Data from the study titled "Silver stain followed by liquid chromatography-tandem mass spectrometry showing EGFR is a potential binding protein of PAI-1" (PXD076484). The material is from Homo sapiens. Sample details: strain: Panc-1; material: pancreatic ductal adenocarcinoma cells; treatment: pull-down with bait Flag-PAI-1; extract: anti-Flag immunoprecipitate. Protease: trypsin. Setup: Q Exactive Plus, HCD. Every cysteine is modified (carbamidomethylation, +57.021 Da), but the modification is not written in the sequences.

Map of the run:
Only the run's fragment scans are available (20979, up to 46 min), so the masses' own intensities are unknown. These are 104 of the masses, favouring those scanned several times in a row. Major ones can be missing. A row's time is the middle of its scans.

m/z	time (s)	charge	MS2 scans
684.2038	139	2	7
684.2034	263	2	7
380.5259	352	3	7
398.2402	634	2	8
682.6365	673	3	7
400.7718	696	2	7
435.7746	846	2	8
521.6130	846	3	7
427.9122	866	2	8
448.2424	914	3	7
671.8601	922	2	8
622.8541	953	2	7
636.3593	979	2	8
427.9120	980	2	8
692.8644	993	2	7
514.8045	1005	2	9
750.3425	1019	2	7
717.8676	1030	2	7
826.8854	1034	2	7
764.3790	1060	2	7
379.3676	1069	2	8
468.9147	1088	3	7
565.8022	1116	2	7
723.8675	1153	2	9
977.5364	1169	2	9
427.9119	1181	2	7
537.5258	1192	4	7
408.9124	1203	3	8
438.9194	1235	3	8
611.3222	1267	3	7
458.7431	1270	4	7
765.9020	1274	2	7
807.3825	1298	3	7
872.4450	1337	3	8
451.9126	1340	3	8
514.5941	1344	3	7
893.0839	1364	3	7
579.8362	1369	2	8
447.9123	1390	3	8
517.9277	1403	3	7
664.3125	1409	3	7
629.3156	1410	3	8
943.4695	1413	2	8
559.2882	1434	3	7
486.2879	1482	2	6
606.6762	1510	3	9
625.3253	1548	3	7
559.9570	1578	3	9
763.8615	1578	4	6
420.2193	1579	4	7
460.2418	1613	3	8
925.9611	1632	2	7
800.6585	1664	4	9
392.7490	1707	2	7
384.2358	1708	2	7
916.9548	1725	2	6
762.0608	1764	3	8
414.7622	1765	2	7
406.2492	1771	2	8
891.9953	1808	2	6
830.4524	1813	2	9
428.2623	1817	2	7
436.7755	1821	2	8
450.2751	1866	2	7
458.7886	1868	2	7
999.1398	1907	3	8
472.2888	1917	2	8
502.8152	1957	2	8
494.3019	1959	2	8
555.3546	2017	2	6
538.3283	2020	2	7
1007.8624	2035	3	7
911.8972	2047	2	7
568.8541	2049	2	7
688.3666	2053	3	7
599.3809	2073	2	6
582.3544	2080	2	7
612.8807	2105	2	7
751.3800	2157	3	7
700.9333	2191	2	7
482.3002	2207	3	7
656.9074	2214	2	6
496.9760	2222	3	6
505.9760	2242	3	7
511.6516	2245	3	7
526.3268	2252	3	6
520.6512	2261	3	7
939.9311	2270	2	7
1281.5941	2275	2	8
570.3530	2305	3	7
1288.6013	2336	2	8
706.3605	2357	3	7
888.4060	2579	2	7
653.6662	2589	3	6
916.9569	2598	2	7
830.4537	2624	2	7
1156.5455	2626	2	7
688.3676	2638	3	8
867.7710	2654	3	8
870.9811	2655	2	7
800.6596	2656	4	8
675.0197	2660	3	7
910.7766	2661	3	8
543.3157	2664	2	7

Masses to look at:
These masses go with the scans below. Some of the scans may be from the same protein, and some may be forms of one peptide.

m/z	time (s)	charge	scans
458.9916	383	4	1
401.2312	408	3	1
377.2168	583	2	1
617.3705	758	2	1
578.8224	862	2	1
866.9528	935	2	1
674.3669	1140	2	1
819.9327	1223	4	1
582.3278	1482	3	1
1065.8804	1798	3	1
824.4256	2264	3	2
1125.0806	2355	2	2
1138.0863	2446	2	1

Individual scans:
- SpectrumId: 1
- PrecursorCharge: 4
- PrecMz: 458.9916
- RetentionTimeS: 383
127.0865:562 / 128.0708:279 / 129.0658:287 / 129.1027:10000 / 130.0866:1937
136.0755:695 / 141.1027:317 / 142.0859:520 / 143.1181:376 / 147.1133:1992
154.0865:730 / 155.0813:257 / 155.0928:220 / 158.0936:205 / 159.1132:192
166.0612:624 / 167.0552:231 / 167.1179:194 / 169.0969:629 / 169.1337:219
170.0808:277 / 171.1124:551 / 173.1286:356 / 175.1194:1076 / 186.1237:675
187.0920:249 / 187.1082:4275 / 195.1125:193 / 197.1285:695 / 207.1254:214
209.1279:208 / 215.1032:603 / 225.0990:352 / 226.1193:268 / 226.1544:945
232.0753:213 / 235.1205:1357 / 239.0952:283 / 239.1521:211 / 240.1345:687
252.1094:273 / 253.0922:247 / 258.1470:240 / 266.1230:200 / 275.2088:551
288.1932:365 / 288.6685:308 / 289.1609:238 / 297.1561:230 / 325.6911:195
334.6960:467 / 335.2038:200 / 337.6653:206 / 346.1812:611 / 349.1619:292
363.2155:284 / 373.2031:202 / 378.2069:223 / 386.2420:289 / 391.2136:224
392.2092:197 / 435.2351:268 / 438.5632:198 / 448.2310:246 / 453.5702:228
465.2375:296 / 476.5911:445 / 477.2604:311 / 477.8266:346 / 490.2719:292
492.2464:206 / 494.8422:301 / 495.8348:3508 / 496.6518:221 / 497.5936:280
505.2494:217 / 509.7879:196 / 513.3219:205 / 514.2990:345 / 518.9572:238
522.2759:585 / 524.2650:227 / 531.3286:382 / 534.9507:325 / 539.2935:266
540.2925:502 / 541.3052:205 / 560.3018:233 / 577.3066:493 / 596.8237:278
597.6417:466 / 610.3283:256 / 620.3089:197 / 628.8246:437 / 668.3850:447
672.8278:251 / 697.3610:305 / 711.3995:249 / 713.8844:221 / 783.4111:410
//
Suggested sequence: DVKPHNVM[Oxidation]IDHQQKK - very high
From: Casein kinase II subunit alpha' (CSNK2A2, P19784)
Annotation:
- 129.1027: y1-H2O
- 187.1082: a2
- 147.1133: y1
- 130.0866: y1-NH3
- 346.1812: b6^2
- 215.1032: b2
- 522.2759: y8^2
- 275.2088: y2
- 540.2925: y13^3
- 577.3066: b5
- 334.6960: y5^2
- 668.3850: y5
- 628.8246: y10^2
- 783.4111: y6
- 531.3286: y4
- 514.2990: y4-NH3
- 477.2604: internal KPHN
- 697.3610: y11^2
- 465.2375: y11^3
- 490.2719: y8-CH4SO^2
- 349.1619: internal PHN
- 386.2420: y3-NH3
- 363.2155: internal KPH
- 497.5936: y12^3
- 596.8237: y10-CH4SO^2
- 448.2310: internal PHNV
- 289.1609: b5^2
- 337.6653: b6-NH3^2
- 392.2092: y6^2
- 620.3089: y10-NH3^2

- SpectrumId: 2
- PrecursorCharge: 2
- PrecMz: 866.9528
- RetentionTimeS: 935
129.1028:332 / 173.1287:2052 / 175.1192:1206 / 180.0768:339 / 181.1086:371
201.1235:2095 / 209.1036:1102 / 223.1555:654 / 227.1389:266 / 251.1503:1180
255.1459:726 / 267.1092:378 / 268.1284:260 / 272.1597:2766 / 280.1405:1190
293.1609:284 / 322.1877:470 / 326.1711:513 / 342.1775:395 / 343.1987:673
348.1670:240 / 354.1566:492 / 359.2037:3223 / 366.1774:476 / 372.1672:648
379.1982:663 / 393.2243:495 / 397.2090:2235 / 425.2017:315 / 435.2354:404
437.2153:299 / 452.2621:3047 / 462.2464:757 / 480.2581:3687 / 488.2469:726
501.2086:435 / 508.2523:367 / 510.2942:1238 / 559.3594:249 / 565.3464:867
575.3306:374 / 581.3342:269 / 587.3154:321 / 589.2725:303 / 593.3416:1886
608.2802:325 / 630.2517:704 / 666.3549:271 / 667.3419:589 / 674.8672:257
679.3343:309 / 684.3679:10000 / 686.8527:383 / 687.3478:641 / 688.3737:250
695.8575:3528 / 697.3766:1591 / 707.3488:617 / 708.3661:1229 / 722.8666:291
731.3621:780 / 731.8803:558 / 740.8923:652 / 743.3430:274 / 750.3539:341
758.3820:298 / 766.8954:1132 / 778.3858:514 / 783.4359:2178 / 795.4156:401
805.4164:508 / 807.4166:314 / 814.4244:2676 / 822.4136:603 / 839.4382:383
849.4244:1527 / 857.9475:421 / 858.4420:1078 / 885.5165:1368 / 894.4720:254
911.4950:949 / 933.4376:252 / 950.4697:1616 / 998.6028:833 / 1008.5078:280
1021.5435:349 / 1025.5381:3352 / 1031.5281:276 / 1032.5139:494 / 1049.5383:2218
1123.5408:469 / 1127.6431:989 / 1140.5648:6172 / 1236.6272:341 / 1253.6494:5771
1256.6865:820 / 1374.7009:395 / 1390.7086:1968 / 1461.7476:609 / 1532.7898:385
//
Suggested sequence: SIAAHLDNQVPVESPR - very high
From: Small ribosomal subunit protein mS29 (DAP3, P51398)
Annotation:
- 684.3679: y6
- 1140.5648: y10
- 1253.6494: y11
- 480.2581: b5
- 695.8575: y12^2
- 1025.5381: y9
- 359.2037: y3
- 452.2621: a5
- 272.1597: b3
- 814.4244: y15-H2O^2
- 1049.5383: b10
- 783.4359: y7
- 201.1235: b2
- 173.1287: a2
- 1390.7086: y12
- 593.3416: b6
- 950.4697: b9
- 708.3661: b7
- 175.1192: y1
- 280.1405: internal AAH
- 251.1503: internal HL
- 766.8954: y14^2
- 209.1036: internal AH
- 858.4420: precursor-NH3^2
- 911.4950: y8
- 565.3464: a6
- 462.2464: b5-H2O
- 255.1459: y2-NH3
- 488.2469: y4
- 343.1987: b4
- 223.1555: internal HL-CO
- 687.3478: y12-NH3^2
- 822.4136: b8
- 667.3419: y6-NH3
- 326.1711: internal PVE
- 393.2243: internal IAAH
- 1032.5139: b10-NH3
- 366.1774: internal HLD
- 322.1877: internal AHL
- 1123.5408: y10-NH3
- 857.9475: precursor-H2O^2
- 342.1775: y3-NH3
- 1374.7009: b13
- 1532.7898: y14
- 686.8527: y12-H2O^2
- 575.3306: b6-H2O
- 181.1086: internal AH-CO
- 1021.5435: a10
- 1236.6272: y11-NH3
- 587.3154: y5
- 437.2153: internal AHLD
- 758.3820: y14-NH3^2
- 1008.5078: y9-NH3
- 1031.5281: b10-H2O
- 666.3549: y6-H2O
- 894.4720: y8-NH3
- 933.4376: b9-NH3

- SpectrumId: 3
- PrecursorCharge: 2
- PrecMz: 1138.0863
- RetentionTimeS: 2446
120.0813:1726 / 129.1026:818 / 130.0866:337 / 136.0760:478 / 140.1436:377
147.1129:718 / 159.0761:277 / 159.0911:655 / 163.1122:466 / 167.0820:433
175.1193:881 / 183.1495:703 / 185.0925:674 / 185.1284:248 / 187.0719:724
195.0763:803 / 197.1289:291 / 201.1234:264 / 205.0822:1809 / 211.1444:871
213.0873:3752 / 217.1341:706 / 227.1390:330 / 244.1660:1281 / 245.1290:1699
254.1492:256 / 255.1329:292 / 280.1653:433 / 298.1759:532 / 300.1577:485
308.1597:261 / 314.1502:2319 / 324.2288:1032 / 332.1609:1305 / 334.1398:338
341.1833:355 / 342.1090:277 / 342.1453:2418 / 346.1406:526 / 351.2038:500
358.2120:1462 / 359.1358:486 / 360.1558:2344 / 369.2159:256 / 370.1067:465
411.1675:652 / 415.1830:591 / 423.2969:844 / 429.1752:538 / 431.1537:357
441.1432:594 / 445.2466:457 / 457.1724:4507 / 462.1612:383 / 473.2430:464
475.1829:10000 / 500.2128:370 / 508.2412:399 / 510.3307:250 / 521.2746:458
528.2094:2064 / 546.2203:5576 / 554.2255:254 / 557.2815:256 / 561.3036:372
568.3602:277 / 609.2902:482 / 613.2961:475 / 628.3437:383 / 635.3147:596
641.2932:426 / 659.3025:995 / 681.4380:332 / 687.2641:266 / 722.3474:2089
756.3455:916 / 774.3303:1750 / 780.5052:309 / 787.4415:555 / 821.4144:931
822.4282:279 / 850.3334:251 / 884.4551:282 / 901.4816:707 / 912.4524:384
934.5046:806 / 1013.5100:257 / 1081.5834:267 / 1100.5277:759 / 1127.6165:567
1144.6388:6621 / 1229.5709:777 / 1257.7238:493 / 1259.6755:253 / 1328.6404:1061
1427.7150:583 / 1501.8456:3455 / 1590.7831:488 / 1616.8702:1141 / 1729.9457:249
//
Suggested sequence: [Delta:H(2)C(2)]-EGFDALDPFIPILVSNYNPK - high
From: Small ribosomal subunit protein mS29 (DAP3, P51398)
Annotation:
- 475.1829: b4
- 1144.6388: y10
- 546.2203: b5
- 457.1724: b4-H2O
- 213.0873: b2
- 1501.8456: y13
- 342.1453: b3-H2O
- 360.1558: b3
- 722.3474: y6
- 528.2094: b5-H2O
- 774.3303: b7
- 120.0813: imm F
- 245.1290: internal PF
- 358.2120: y3
- 332.1609: a3
- 244.1660: y2
- 1616.8702: y14
- 324.2288: internal IPI
- 659.3025: b6
- 821.4144: y7
- 211.1444: internal IP
- 423.2969: internal PILV
- 129.1026: y1-H2O
- 934.5046: y8
- 195.0763: b2-H2O
- 187.0719: internal DA
- 147.1129: y1
- 217.1341: internal PF-CO
- 183.1495: internal IP-CO
- 185.0925: a2
- 635.3147: y5
- 415.1830: internal DALD
- 1127.6165: y10-NH3
- 1257.7238: y11
- 300.1577: internal DAL
- 136.0760: imm Y
- 473.2430: internal LDPF
- 521.2746: y4
- 641.2932: b6-H2O
- 341.1833: y3-NH3
- 334.1398: internal FDA
- 130.0866: y1-NH3
- 681.4380: internal PFIPIL
- 227.1390: y2-NH3
- 159.0761: internal DA-CO
- 510.3307: internal PILVS
- 1729.9457: y15
- 185.1284: internal AL

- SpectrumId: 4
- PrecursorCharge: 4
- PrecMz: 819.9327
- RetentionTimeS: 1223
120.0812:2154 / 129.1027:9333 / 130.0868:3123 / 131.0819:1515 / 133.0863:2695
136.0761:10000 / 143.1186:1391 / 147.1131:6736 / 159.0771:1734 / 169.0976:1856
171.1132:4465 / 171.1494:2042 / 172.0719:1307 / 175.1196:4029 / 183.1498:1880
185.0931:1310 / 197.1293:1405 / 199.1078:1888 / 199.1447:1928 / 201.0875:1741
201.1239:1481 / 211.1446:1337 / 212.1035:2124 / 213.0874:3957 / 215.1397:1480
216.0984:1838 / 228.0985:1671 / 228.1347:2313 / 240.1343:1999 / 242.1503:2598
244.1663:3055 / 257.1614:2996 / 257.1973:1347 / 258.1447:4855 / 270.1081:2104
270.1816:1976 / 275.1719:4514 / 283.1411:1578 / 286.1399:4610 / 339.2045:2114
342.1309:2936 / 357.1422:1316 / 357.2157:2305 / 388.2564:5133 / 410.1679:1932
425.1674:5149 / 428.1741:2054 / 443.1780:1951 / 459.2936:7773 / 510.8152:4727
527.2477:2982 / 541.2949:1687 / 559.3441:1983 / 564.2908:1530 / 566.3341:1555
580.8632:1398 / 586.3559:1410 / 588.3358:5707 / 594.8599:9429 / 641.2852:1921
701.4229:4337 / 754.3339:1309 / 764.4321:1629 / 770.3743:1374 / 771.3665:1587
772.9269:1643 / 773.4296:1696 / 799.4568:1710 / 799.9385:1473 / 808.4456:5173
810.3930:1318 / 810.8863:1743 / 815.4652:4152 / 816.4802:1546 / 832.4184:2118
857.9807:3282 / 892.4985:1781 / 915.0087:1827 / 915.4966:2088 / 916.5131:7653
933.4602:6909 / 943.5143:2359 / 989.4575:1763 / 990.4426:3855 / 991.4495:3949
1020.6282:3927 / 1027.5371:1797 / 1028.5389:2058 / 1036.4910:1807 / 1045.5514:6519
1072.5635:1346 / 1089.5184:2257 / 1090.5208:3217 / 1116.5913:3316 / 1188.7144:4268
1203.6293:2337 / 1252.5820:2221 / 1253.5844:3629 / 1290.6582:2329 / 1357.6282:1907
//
Suggested sequence: KKPTPIQLNPAPDGSAVNGTSSAETNLEALQK - very high
From: Dual specificity mitogen-activated protein kinase kinase 1 (MAP2K1, Q02750)
Annotation:
- 594.8599: b11^2
- 129.1027: b2^2
- 459.2936: y4
- 916.5131: y8
- 147.1131: y1
- 1045.5514: y9
- 588.3358: y5
- 808.4456: b16^2
- 388.2564: y3
- 258.1447: y2-NH3
- 510.8152: b9^2
- 275.1719: y2
- 171.1132: internal AV
- 701.4229: y6
- 1188.7144: b11
- 815.4652: y7
- 213.0874: internal PD
- 1020.6282: b9
- 1116.5913: y10
- 857.9807: b17^2
- 130.0868: y1-NH3
- 257.1614: y2-H2O
- 527.2477: internal PDGSAV
- 242.1503: internal IQ
- 943.5143: b19^2
- 1203.6293: y11
- 1290.6582: y12
- 228.1347: internal LN
- 212.1035: internal NP
- 339.2045: internal PIQ
- 270.1081: internal PDG
- 1028.5389: y9-H2O M+1
- 559.3441: b10^2
- 199.1078: internal PT
- 183.1498: internal PI-CO
- 169.0976: internal PA
- 216.0984: internal TN
- 915.0087: b18^2
- 1036.4910: y21-NH3^2
- 1027.5371: y9-H2O
- 201.0875: internal AE
- 159.0771: internal SA
- 773.4296: b15^2 M+1
- 772.9269: b15^2
- 283.1411: internal NPA
- 566.3341: internal PIQLN
- 131.0819: internal SA-CO
- 799.9385: b16-NH3^2
- 143.1186: internal AV-CO
- 257.1973: b2
- 1072.5635: b22-NH3^2
- 211.1446: internal PI
- 357.1422: internal PDGS
- 185.0931: internal PD-CO
- 172.0719: internal NG

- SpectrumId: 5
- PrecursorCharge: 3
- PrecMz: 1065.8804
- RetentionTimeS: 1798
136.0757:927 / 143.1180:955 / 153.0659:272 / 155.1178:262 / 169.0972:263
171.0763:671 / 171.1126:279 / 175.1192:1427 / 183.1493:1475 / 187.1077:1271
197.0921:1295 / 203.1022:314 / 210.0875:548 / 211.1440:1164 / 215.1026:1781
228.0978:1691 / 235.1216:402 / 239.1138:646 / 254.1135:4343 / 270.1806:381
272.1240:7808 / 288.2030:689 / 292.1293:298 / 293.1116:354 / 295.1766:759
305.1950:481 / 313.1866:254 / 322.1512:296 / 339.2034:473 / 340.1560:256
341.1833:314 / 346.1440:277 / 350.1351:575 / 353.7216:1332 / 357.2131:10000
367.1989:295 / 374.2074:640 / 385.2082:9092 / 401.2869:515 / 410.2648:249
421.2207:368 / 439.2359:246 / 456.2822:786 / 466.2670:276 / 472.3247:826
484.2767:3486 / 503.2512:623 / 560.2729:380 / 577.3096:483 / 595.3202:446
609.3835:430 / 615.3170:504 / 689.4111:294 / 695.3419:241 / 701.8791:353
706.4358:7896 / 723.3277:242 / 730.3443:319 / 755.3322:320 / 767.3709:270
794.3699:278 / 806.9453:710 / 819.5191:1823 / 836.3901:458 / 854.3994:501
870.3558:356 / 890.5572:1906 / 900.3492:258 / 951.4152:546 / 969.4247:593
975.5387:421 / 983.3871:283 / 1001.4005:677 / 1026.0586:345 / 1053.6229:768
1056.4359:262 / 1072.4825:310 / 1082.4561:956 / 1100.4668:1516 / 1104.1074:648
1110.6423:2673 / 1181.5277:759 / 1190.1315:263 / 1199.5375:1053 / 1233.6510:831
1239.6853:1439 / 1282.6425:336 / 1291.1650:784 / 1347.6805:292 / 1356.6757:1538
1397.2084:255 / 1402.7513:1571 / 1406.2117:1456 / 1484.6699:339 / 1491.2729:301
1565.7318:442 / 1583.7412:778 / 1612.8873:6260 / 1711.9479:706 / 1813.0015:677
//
Suggested sequence: TTGIVMDSGDGVTHIVPIYEGYALPHAILR - high
From: Beta-actin-like protein 2 (ACTBL2, Q562R1)
Annotation:
- 706.4358: y6
- 272.1240: internal DGV
- 1612.8873: y14
- 1110.6423: y10
- 890.5572: y8
- 819.5191: y7
- 1402.7513: y12
- 1239.6853: y11
- 175.1192: y1
- 353.7216: y6^2
- 136.0757: imm Y
- 472.3247: y4
- 1053.6229: y9
- 806.9453: y14^2
- 1711.9479: y15
- 288.2030: y2
- 374.2074: internal PIY
- 503.2512: internal PIYE
- 350.1351: internal YEG
- 401.2869: y3
- 305.1950: y5^2
- 609.3835: y5
- 270.1806: internal GIV
- 560.2729: internal PIYEG
- 701.8791: y12^2
- 203.1022: b2
- 292.1293: internal GYA
- 689.4111: y6-NH3
- 346.1440: internal VMD
- 410.2648: y7^2

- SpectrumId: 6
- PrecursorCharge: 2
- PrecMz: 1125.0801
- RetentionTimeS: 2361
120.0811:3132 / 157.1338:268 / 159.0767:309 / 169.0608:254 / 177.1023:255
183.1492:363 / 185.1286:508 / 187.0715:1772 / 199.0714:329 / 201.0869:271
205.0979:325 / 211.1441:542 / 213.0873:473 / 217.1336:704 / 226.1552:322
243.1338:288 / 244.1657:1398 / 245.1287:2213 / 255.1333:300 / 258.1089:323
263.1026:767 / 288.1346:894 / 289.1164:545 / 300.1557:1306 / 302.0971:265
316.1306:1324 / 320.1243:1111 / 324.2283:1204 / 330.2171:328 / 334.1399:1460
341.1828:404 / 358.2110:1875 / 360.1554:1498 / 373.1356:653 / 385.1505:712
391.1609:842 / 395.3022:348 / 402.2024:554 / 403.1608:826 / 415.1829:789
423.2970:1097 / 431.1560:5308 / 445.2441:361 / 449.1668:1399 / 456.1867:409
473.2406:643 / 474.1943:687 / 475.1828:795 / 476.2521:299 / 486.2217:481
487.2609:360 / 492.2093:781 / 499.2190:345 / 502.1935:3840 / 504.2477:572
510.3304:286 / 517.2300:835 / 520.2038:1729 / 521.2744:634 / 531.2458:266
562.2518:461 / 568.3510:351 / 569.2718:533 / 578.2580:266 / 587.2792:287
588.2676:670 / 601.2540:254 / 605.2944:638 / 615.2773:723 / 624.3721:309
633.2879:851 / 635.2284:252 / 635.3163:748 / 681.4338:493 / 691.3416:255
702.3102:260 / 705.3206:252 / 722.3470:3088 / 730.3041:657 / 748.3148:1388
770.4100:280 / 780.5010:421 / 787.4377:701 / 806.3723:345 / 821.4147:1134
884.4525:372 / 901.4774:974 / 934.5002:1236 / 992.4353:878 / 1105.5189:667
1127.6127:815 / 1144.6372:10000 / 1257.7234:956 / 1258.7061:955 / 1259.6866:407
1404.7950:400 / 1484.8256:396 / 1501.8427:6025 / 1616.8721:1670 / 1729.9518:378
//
Compared with scan 3, this peptide measures about 26.01 Da lighter. Shared peaks include scan 3's y6, y7, y8, y10, y11, y13, y14 and y15. Shifted by that mass: scan 3's b2 to 187.0715, b3 to 334.1399, b4 to 449.1668, b5 to 520.2038, b6 to 633.2879.
Suggested sequence: EGFDALDPFIPILVSNYNPK - very high
From: Small ribosomal subunit protein mS29 (DAP3, P51398)
Annotation:
- 1144.6372: y10
- 1501.8427: y13
- 431.1560: b4-H2O
- 502.1935: b5-H2O
- 120.0811: imm F
- 722.3470: y6
- 245.1287: internal PF
- 358.2110: y3
- 187.0715: b2
- 520.2038: b5
- 1616.8721: y14
- 360.1554: internal DPF
- 334.1399: b3
- 449.1668: b4
- 244.1657: y2
- 748.3148: b7
- 316.1306: b3-H2O
- 300.1557: internal DAL
- 934.5002: y8
- 324.2283: internal IPI
- 821.4147: y7
- 320.1243: internal GFD
- 423.2970: internal PILV
- 1257.7234: y11
- 992.4353: b9
- 633.2879: b6
- 391.1609: internal GFDA
- 1127.6127: y10-NH3
- 415.1829: internal DALD
- 492.2093: a5
- 263.1026: internal FD
- 635.3163: y5
- 615.2773: b6-H2O
- 217.1336: internal PF-CO
- 1105.5189: b10
- 730.3041: b7-H2O
- 473.2406: internal LDPF
- 605.2944: a6
- 521.2744: y4
- 504.2477: y4-NH3
- 211.1441: internal IP
- 185.1286: internal AL
- 681.4338: internal PFIPIL
- 213.0873: internal DP
- 341.1828: y3-NH3
- 1404.7950: y12
- 1484.8256: y13-NH3
- 1729.9518: y15
- 183.1492: internal IP-CO
- 568.3510: internal PFIPI
- 205.0979: internal GF
- 226.1552: y2-H2O
- 624.3721: internal PILVSN
- 159.0767: a2
- 510.3304: internal PILVS
- 157.1338: internal AL-CO
- 177.1023: internal GF-CO
- 169.0608: b2-H2O
- 705.3206: y6-NH3

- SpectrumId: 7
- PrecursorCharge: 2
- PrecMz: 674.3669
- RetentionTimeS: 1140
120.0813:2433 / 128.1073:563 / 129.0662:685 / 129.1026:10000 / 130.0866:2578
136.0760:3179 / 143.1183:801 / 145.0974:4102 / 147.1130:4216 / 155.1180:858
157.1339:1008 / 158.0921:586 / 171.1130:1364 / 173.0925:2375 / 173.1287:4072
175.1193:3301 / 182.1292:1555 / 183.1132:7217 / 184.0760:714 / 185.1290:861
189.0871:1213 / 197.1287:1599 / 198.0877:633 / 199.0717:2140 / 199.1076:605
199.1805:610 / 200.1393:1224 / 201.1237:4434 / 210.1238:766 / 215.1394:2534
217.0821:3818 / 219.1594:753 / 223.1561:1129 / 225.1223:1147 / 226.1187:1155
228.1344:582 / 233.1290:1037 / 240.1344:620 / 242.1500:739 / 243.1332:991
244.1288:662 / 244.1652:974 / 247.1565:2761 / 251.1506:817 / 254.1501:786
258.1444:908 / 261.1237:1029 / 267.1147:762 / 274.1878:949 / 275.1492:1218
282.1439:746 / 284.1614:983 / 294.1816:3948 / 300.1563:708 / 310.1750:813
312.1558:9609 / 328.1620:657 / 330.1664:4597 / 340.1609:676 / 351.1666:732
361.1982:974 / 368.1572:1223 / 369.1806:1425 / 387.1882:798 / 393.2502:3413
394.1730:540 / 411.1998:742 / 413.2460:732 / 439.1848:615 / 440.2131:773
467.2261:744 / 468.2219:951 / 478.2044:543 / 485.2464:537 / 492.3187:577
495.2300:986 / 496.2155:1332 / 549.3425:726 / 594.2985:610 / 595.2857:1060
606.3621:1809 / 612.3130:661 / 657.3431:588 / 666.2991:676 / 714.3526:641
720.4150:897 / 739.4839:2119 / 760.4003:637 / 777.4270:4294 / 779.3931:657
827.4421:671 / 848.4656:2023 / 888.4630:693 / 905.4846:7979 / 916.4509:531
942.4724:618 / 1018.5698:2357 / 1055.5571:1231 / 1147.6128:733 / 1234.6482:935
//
Suggested sequence: ISELGAGNGGVVFK - very high
From: Dual specificity mitogen-activated protein kinase kinase 1 (MAP2K1, Q02750)
Annotation:
- 129.1026: y1-H2O
- 312.1558: b3-H2O
- 905.4846: y10
- 183.1132: b2-H2O
- 330.1664: b3
- 201.1237: b2
- 777.4270: y8
- 147.1130: y1
- 173.1287: a2
- 294.1816: y2
- 217.0821: internal SE
- 393.2502: y3
- 130.0866: y1-NH3
- 215.1394: internal EL-CO
- 120.0813: imm F
- 1018.5698: y11
- 199.0717: internal SE-H2O
- 848.4656: y9
- 606.3621: y6
- 171.1130: internal LG
- 189.0871: internal SE-CO
- 225.1223: internal EL-H2O
- 243.1332: internal EL
- 1234.6482: y13
- 143.1183: internal LG-CO
- 387.1882: internal SELG
- 282.1439: internal ELG-H2O
- 242.1500: internal LGA
- 1147.6128: y12
- 549.3425: y5
- 300.1563: internal ELG
- 888.4630: y10-NH3
- 129.0662: internal GA
- 328.1620: internal NGGV
- 760.4003: y8-NH3
- 492.3187: y4

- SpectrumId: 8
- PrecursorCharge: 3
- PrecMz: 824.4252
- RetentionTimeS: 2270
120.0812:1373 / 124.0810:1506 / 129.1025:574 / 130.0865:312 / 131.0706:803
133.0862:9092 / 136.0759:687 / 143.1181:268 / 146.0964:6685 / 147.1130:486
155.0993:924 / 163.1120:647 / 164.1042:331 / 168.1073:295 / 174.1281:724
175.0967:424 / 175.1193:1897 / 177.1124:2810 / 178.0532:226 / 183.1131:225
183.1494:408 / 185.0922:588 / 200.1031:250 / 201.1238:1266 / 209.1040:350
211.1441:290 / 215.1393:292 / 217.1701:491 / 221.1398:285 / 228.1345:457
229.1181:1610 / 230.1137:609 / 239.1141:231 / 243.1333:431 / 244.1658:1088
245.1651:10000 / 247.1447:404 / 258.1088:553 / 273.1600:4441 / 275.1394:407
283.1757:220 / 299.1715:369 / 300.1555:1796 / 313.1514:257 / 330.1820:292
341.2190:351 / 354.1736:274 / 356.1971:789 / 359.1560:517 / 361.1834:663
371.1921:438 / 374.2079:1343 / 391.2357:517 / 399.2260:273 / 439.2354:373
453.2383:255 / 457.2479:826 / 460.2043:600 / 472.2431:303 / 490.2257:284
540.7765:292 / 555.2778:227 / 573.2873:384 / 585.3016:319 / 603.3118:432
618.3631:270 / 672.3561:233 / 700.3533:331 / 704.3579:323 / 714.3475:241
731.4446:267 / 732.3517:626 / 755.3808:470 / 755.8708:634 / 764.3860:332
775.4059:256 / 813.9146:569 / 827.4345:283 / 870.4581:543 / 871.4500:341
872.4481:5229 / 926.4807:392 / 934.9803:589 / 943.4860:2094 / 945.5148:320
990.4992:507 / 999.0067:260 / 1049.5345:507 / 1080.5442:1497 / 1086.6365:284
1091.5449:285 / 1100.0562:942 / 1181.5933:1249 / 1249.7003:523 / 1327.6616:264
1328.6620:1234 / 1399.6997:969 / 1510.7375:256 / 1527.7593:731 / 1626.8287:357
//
Suggested sequence: [Delta:H(2)C(2)]-VFTTQELVQAFTHAPATLEADR - moderate
From: Activator of 90 kDa heat shock protein ATPase homolog 1 (AHSA1, O95433), if the peptide is right
Annotation:
- 245.1651: a2
- 872.4481: y8
- 273.1600: b2
- 943.4860: y9
- 175.1193: y1
- 1080.5442: y10
- 120.0812: imm F
- 374.2079: b3
- 1181.5933: y11
- 1328.6620: y12
- 1399.6997: y13
- 1100.0562: y20^2
- 457.2479: b4-H2O
- 356.1971: b3-H2O
- 1527.7593: y14
- 361.1834: y3
- 755.8708: y14-NH3^2
- 732.3517: b6
- 230.1137: internal TQ
- 460.2043: internal TTQE
- 934.9803: b17^2
- 813.9146: y15^2
- 258.1088: internal QE
- 870.4581: y16^2
- 359.1560: internal TQE
- 990.4992: y18-NH3^2
- 1049.5345: y19^2
- 755.3808: y14-H2O^2
- 228.1345: internal VQ
- 371.1921: internal QEL
- 603.3118: b5
- 243.1333: internal EL
- 299.1715: internal VQA
- 1626.8287: y15
- 341.2190: internal LVQ
- 209.1040: internal HA
- 764.3860: y14^2
- 700.3533: y13^2
- 704.3579: y6
- 585.3016: b5-H2O
- 472.2431: y9^2
- 215.1393: internal TL
- 540.7765: y10^2
- 490.2257: y4
- 827.4345: b7-H2O
- 999.0067: y18^2
- 1510.7375: y14-NH3
- 200.1031: internal QA
- 714.3475: b6-H2O
- 239.1141: internal TH

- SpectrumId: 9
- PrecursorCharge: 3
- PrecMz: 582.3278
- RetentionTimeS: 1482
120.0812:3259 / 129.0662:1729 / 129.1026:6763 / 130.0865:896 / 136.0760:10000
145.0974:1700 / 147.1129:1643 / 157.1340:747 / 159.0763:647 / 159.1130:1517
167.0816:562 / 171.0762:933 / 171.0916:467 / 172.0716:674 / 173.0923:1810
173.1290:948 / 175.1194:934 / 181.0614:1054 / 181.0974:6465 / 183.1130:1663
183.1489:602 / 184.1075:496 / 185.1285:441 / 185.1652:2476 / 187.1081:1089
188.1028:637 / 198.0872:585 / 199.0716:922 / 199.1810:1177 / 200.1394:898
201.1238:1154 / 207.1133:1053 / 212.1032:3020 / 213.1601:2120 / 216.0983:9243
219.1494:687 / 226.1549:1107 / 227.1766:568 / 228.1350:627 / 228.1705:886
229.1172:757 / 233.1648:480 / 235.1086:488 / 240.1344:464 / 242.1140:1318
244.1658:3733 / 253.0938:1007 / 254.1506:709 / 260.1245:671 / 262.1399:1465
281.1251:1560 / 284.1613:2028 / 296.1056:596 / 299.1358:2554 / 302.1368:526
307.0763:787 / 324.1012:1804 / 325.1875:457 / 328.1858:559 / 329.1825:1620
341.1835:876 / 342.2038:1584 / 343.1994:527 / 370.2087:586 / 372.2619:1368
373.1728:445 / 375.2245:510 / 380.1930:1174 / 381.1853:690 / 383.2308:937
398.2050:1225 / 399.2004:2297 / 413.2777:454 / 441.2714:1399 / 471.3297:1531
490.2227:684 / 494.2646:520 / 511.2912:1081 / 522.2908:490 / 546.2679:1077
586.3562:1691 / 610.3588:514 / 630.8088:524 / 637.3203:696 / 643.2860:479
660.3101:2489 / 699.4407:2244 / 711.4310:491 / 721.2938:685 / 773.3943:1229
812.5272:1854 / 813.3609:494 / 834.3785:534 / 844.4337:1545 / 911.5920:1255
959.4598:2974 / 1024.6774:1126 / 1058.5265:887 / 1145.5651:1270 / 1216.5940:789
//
Suggested sequence: YCPNSVLVIIDVKPK - very high
From: 26S proteasome non-ATPase regulatory subunit 7 (PSMD7, P51665)
Annotation:
- 136.0760: imm Y
- 129.1026: y1-H2O
- 244.1658: y2
- 299.1358: internal PNS
- 699.4407: y6
- 812.5272: y7
- 324.1012: b2
- 586.3562: y5
- 147.1129: y1
- 342.2038: internal IID
- 281.1251: internal PNS-H2O
- 471.3297: y4
- 441.2714: internal VIID
- 372.2619: y3
- 911.5920: y8
- 398.2050: internal PNSV
- 1024.6774: y9
- 226.1549: y2-H2O
- 511.2912: internal PNSVL
- 130.0865: y1-NH3
- 721.2938: b6
- 296.1056: a2
- 328.1858: internal IDV
- 834.3785: b7
- 343.1994: internal DVK
- 610.3588: internal PNSVLV

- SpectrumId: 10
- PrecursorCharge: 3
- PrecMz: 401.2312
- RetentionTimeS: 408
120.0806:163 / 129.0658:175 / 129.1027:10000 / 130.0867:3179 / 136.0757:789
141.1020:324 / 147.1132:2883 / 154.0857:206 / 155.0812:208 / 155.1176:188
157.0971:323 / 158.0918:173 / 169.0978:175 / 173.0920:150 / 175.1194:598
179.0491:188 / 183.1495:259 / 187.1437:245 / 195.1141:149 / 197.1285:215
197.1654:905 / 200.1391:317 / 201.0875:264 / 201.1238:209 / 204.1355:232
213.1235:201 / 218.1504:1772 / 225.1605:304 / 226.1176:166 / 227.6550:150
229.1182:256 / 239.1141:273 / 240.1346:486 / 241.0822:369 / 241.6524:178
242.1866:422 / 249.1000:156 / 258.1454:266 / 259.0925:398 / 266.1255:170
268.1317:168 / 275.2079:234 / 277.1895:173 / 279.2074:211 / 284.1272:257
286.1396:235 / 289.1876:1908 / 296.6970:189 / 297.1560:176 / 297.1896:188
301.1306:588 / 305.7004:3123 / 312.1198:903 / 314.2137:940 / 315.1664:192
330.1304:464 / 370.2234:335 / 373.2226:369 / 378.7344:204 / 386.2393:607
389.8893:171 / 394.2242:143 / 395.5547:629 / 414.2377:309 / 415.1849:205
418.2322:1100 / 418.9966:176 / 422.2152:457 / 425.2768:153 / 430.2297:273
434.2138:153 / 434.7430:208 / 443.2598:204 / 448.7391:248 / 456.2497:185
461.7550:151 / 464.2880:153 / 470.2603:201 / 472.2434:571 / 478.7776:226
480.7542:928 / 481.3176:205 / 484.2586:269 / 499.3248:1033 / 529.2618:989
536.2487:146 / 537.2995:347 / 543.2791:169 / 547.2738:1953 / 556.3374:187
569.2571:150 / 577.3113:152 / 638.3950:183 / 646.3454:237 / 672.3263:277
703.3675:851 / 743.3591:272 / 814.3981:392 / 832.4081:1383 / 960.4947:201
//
Suggested sequence: KIKEGVEEAAK - very high
From: Mitochondrial import inner membrane translocase subunit TIM44 (TIMM44, O43615)
Annotation:
- 129.1027: y1-H2O
- 130.0867: y1-NH3
- 147.1132: y1
- 547.2738: y5
- 289.1876: y3
- 218.1504: y2
- 832.4081: y8
- 418.2322: y4
- 499.3248: b4
- 529.2618: y5-H2O
- 480.7542: y9^2
- 312.1198: internal EEA-H2O
- 703.3675: y7
- 395.5547: precursor-NH3^3
- 472.2434: y9-NH3^2
- 240.1346: internal KE-H2O
- 330.1304: internal EEA
- 242.1866: b2
- 259.0925: internal EE
- 814.3981: y8-H2O
- 241.0822: internal EE-H2O
- 537.2995: y10^2
- 157.0971: internal GV
- 200.1391: y2-H2O
- 414.2377: internal KEGV
- 225.1605: b2-NH3
- 484.2586: b9-NH3^2
- 258.1454: internal KE
- 201.0875: internal EA
- 229.1182: internal VE
- 448.7391: b8-NH3^2
- 646.3454: y6
- 286.1396: internal EGV
- 201.1238: y2-NH3
- 415.1849: internal EGVE
- 481.3176: b4-H2O
- 960.4947: y9
- 315.1664: internal KEG
- 638.3950: b6-NH3
- 241.6524: b4-NH3^2
- 297.1560: internal KEG-H2O
- 268.1317: internal EGV-H2O
- 173.0920: internal EA-CO

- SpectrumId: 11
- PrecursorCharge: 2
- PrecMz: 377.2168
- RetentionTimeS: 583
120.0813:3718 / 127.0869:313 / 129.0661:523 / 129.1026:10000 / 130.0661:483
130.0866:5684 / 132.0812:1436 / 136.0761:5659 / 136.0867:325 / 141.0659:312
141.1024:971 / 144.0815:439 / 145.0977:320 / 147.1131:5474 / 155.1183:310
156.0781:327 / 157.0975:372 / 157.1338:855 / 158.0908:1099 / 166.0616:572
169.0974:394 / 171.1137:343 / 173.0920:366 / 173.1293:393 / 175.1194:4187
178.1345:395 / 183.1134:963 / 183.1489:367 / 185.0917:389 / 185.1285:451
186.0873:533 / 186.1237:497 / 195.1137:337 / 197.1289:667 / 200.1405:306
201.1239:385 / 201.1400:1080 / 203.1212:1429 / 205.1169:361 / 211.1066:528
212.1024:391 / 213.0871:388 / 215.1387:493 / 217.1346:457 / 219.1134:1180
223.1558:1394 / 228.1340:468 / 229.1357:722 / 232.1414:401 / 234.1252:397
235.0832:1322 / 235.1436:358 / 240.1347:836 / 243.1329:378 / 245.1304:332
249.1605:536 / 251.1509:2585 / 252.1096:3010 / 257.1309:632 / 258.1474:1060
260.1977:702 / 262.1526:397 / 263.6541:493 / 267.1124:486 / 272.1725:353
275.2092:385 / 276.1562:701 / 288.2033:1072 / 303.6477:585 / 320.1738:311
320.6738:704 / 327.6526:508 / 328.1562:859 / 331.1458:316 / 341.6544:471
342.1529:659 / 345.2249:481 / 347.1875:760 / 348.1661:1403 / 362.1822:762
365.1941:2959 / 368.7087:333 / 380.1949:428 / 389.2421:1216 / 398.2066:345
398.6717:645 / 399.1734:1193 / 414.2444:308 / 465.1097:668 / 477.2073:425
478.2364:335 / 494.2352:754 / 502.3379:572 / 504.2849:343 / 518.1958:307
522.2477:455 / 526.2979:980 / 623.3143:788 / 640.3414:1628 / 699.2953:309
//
Suggested sequence: IGGHELK - very low; or IGHGELK - very low; or LGHGELK - very low
Annotation (first sequence):
- 129.1026: y1-H2O
- 130.0866: y1-NH3
- 147.1131: y1
- 252.1096: internal GGH
- 365.1941: b4
- 640.3414: y6
- 389.2421: y3
- 526.2979: y4
- 623.3143: y6-NH3
- 362.1822: internal HEL-H2O
- 347.1875: b4-H2O
- 494.2352: b5
- 320.6738: y6^2
- 260.1977: y2
- 263.6541: y4^2
- 228.1340: b3
- 380.1949: internal HEL
- 171.1137: b2
- 368.7087: precursor-NH3^2
- 200.1405: a3

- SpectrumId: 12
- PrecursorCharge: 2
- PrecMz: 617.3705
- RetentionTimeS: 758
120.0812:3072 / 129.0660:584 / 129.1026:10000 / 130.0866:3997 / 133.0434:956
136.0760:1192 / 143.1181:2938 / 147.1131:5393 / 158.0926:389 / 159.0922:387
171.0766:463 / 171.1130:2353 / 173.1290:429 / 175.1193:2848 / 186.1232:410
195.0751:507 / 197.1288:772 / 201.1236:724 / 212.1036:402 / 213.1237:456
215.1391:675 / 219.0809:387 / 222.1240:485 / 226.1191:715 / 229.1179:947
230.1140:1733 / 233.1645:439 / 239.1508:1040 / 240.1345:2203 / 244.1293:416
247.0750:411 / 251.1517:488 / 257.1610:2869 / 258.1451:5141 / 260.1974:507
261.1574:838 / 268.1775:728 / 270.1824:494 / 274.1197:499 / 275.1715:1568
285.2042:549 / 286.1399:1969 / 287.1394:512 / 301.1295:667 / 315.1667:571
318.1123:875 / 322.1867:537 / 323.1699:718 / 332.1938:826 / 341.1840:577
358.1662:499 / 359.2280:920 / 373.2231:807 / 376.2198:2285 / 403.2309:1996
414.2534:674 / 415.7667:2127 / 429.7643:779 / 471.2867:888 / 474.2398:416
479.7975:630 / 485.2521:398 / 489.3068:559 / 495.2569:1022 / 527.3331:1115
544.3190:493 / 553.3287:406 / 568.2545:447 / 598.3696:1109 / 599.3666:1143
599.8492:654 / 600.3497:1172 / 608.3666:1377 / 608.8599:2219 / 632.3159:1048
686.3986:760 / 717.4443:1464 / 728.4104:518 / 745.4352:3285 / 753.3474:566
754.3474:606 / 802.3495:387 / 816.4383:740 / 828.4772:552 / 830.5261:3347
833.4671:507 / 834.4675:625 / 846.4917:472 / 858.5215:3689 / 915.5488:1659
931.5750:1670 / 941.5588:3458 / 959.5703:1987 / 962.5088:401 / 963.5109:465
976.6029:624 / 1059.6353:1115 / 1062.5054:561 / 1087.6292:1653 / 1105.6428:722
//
Suggested sequence: KRLEAFLTQK - very high
From: Dual specificity mitogen-activated protein kinase kinase 1 (MAP2K1, Q02750) (or a close relative)
Annotation:
- 129.1026: y1-H2O
- 147.1131: y1
- 258.1451: y2-NH3
- 130.0866: y1-NH3
- 858.5215: b7
- 941.5588: b8-H2O
- 830.5261: a7
- 745.4352: b6
- 120.0812: imm F
- 257.1610: y2-H2O
- 376.2198: y3
- 608.8599: precursor-NH3^2
- 959.5703: b8
- 931.5750: a8
- 1087.6292: b9
- 275.1715: y2
- 717.4443: a6
- 608.3666: precursor-H2O^2
- 527.3331: b4
- 1059.6353: a9
- 598.3696: b5
- 373.2231: b6^2
- 429.7643: b7^2
- 268.1775: b2-NH3
- 1105.6428: y9
- 489.3068: y4
- 285.2042: b2
- 728.4104: b6-NH3
- 544.3190: b9^2
- 553.3287: y9^2
Another precursor seems to contribute: VADMALHYANK, 2+, precursor 616.81. Ions: b2 171.1130, y2 261.1574, b3 286.1399, y3 332.1938, y4 495.2569, y5 632.3159, y7 816.4383, y9 1062.5054

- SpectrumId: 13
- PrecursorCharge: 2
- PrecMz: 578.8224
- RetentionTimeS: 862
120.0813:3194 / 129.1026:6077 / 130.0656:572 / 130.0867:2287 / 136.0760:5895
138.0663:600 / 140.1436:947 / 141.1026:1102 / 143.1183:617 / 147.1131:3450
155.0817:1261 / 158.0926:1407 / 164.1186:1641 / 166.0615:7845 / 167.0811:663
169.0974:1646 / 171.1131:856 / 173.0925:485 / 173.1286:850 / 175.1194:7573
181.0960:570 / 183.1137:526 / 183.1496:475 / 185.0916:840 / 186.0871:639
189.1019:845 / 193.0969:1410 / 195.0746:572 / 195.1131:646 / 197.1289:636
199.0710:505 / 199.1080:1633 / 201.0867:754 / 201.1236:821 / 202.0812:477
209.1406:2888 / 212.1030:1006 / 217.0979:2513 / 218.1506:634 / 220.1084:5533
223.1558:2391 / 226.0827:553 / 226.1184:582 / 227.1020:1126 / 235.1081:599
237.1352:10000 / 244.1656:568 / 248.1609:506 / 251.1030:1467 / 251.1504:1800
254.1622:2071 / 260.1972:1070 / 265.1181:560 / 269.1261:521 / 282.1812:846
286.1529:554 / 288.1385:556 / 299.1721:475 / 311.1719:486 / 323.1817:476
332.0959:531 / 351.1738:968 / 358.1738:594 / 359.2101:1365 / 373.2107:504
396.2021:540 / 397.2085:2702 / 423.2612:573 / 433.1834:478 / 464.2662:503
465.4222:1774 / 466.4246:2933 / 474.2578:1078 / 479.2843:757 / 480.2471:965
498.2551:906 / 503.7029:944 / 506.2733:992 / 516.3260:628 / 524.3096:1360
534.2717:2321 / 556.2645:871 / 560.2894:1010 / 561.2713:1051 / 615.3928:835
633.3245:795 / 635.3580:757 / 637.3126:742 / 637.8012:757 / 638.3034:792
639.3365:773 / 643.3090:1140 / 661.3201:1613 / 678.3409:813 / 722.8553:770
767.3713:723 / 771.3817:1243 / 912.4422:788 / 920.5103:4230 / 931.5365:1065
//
Suggested sequence: VHPALDTYIK - very high
From: Testis-expressed protein 264 (TEX264, Q9Y6I9)
Annotation:
- 237.1352: b2
- 129.1026: y1-H2O
- 136.0760: imm Y
- 920.5103: y8
- 147.1131: y1
- 209.1406: a2
- 397.2085: internal PALD
- 130.0867: y1-NH3
- 661.3201: internal PALDTY
- 524.3096: y4
- 260.1972: y2
- 498.2551: internal PALDT
- 282.1812: internal PAL
- 639.3365: y5
- 423.2612: y3

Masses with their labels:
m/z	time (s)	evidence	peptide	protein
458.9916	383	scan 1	DVKPHNVM[Oxidation]IDHQQKK	CSNK2A2
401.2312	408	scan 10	KIKEGVEEAAK	TIMM44
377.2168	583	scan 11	IGGHELK (only a guess)	-
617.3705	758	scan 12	KRLEAFLTQK	MAP2K1 (or a close relative)
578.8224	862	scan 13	VHPALDTYIK	TEX264
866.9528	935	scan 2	SIAAHLDNQVPVESPR	DAP3
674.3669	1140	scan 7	ISELGAGNGGVVFK	MAP2K1
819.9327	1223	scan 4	KKPTPIQLNPAPDGSAVNGTSSAETNLEALQK	MAP2K1
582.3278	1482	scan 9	YCPNSVLVIIDVKPK	PSMD7
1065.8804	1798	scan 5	TTGIVMDSGDGVTHIVPIYEGYALPHAILR	ACTBL2
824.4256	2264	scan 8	[Delta:H(2)C(2)]-VFTTQELVQAFTHAPATLEADR (uncertain)	AHSA1, if the peptide is right
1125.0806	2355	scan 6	EGFDALDPFIPILVSNYNPK	DAP3
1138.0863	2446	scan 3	[Delta:H(2)C(2)]-EGFDALDPFIPILVSNYNPK	DAP3

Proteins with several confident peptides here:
- Scans 2, 3 and 6: 2 peptides of Small ribosomal subunit protein mS29 (DAP3, P51398). These scans cover residues 31-46 and 332-351 of its 398 residues.
- Scans 4, 7 and 12: 3 peptides of Dual specificity mitogen-activated protein kinase kinase 1 (MAP2K1, Q02750). These scans cover residues 4-35, 48-57 and 71-84 of its 393 residues. 1 of the peptides could also come from a close relative.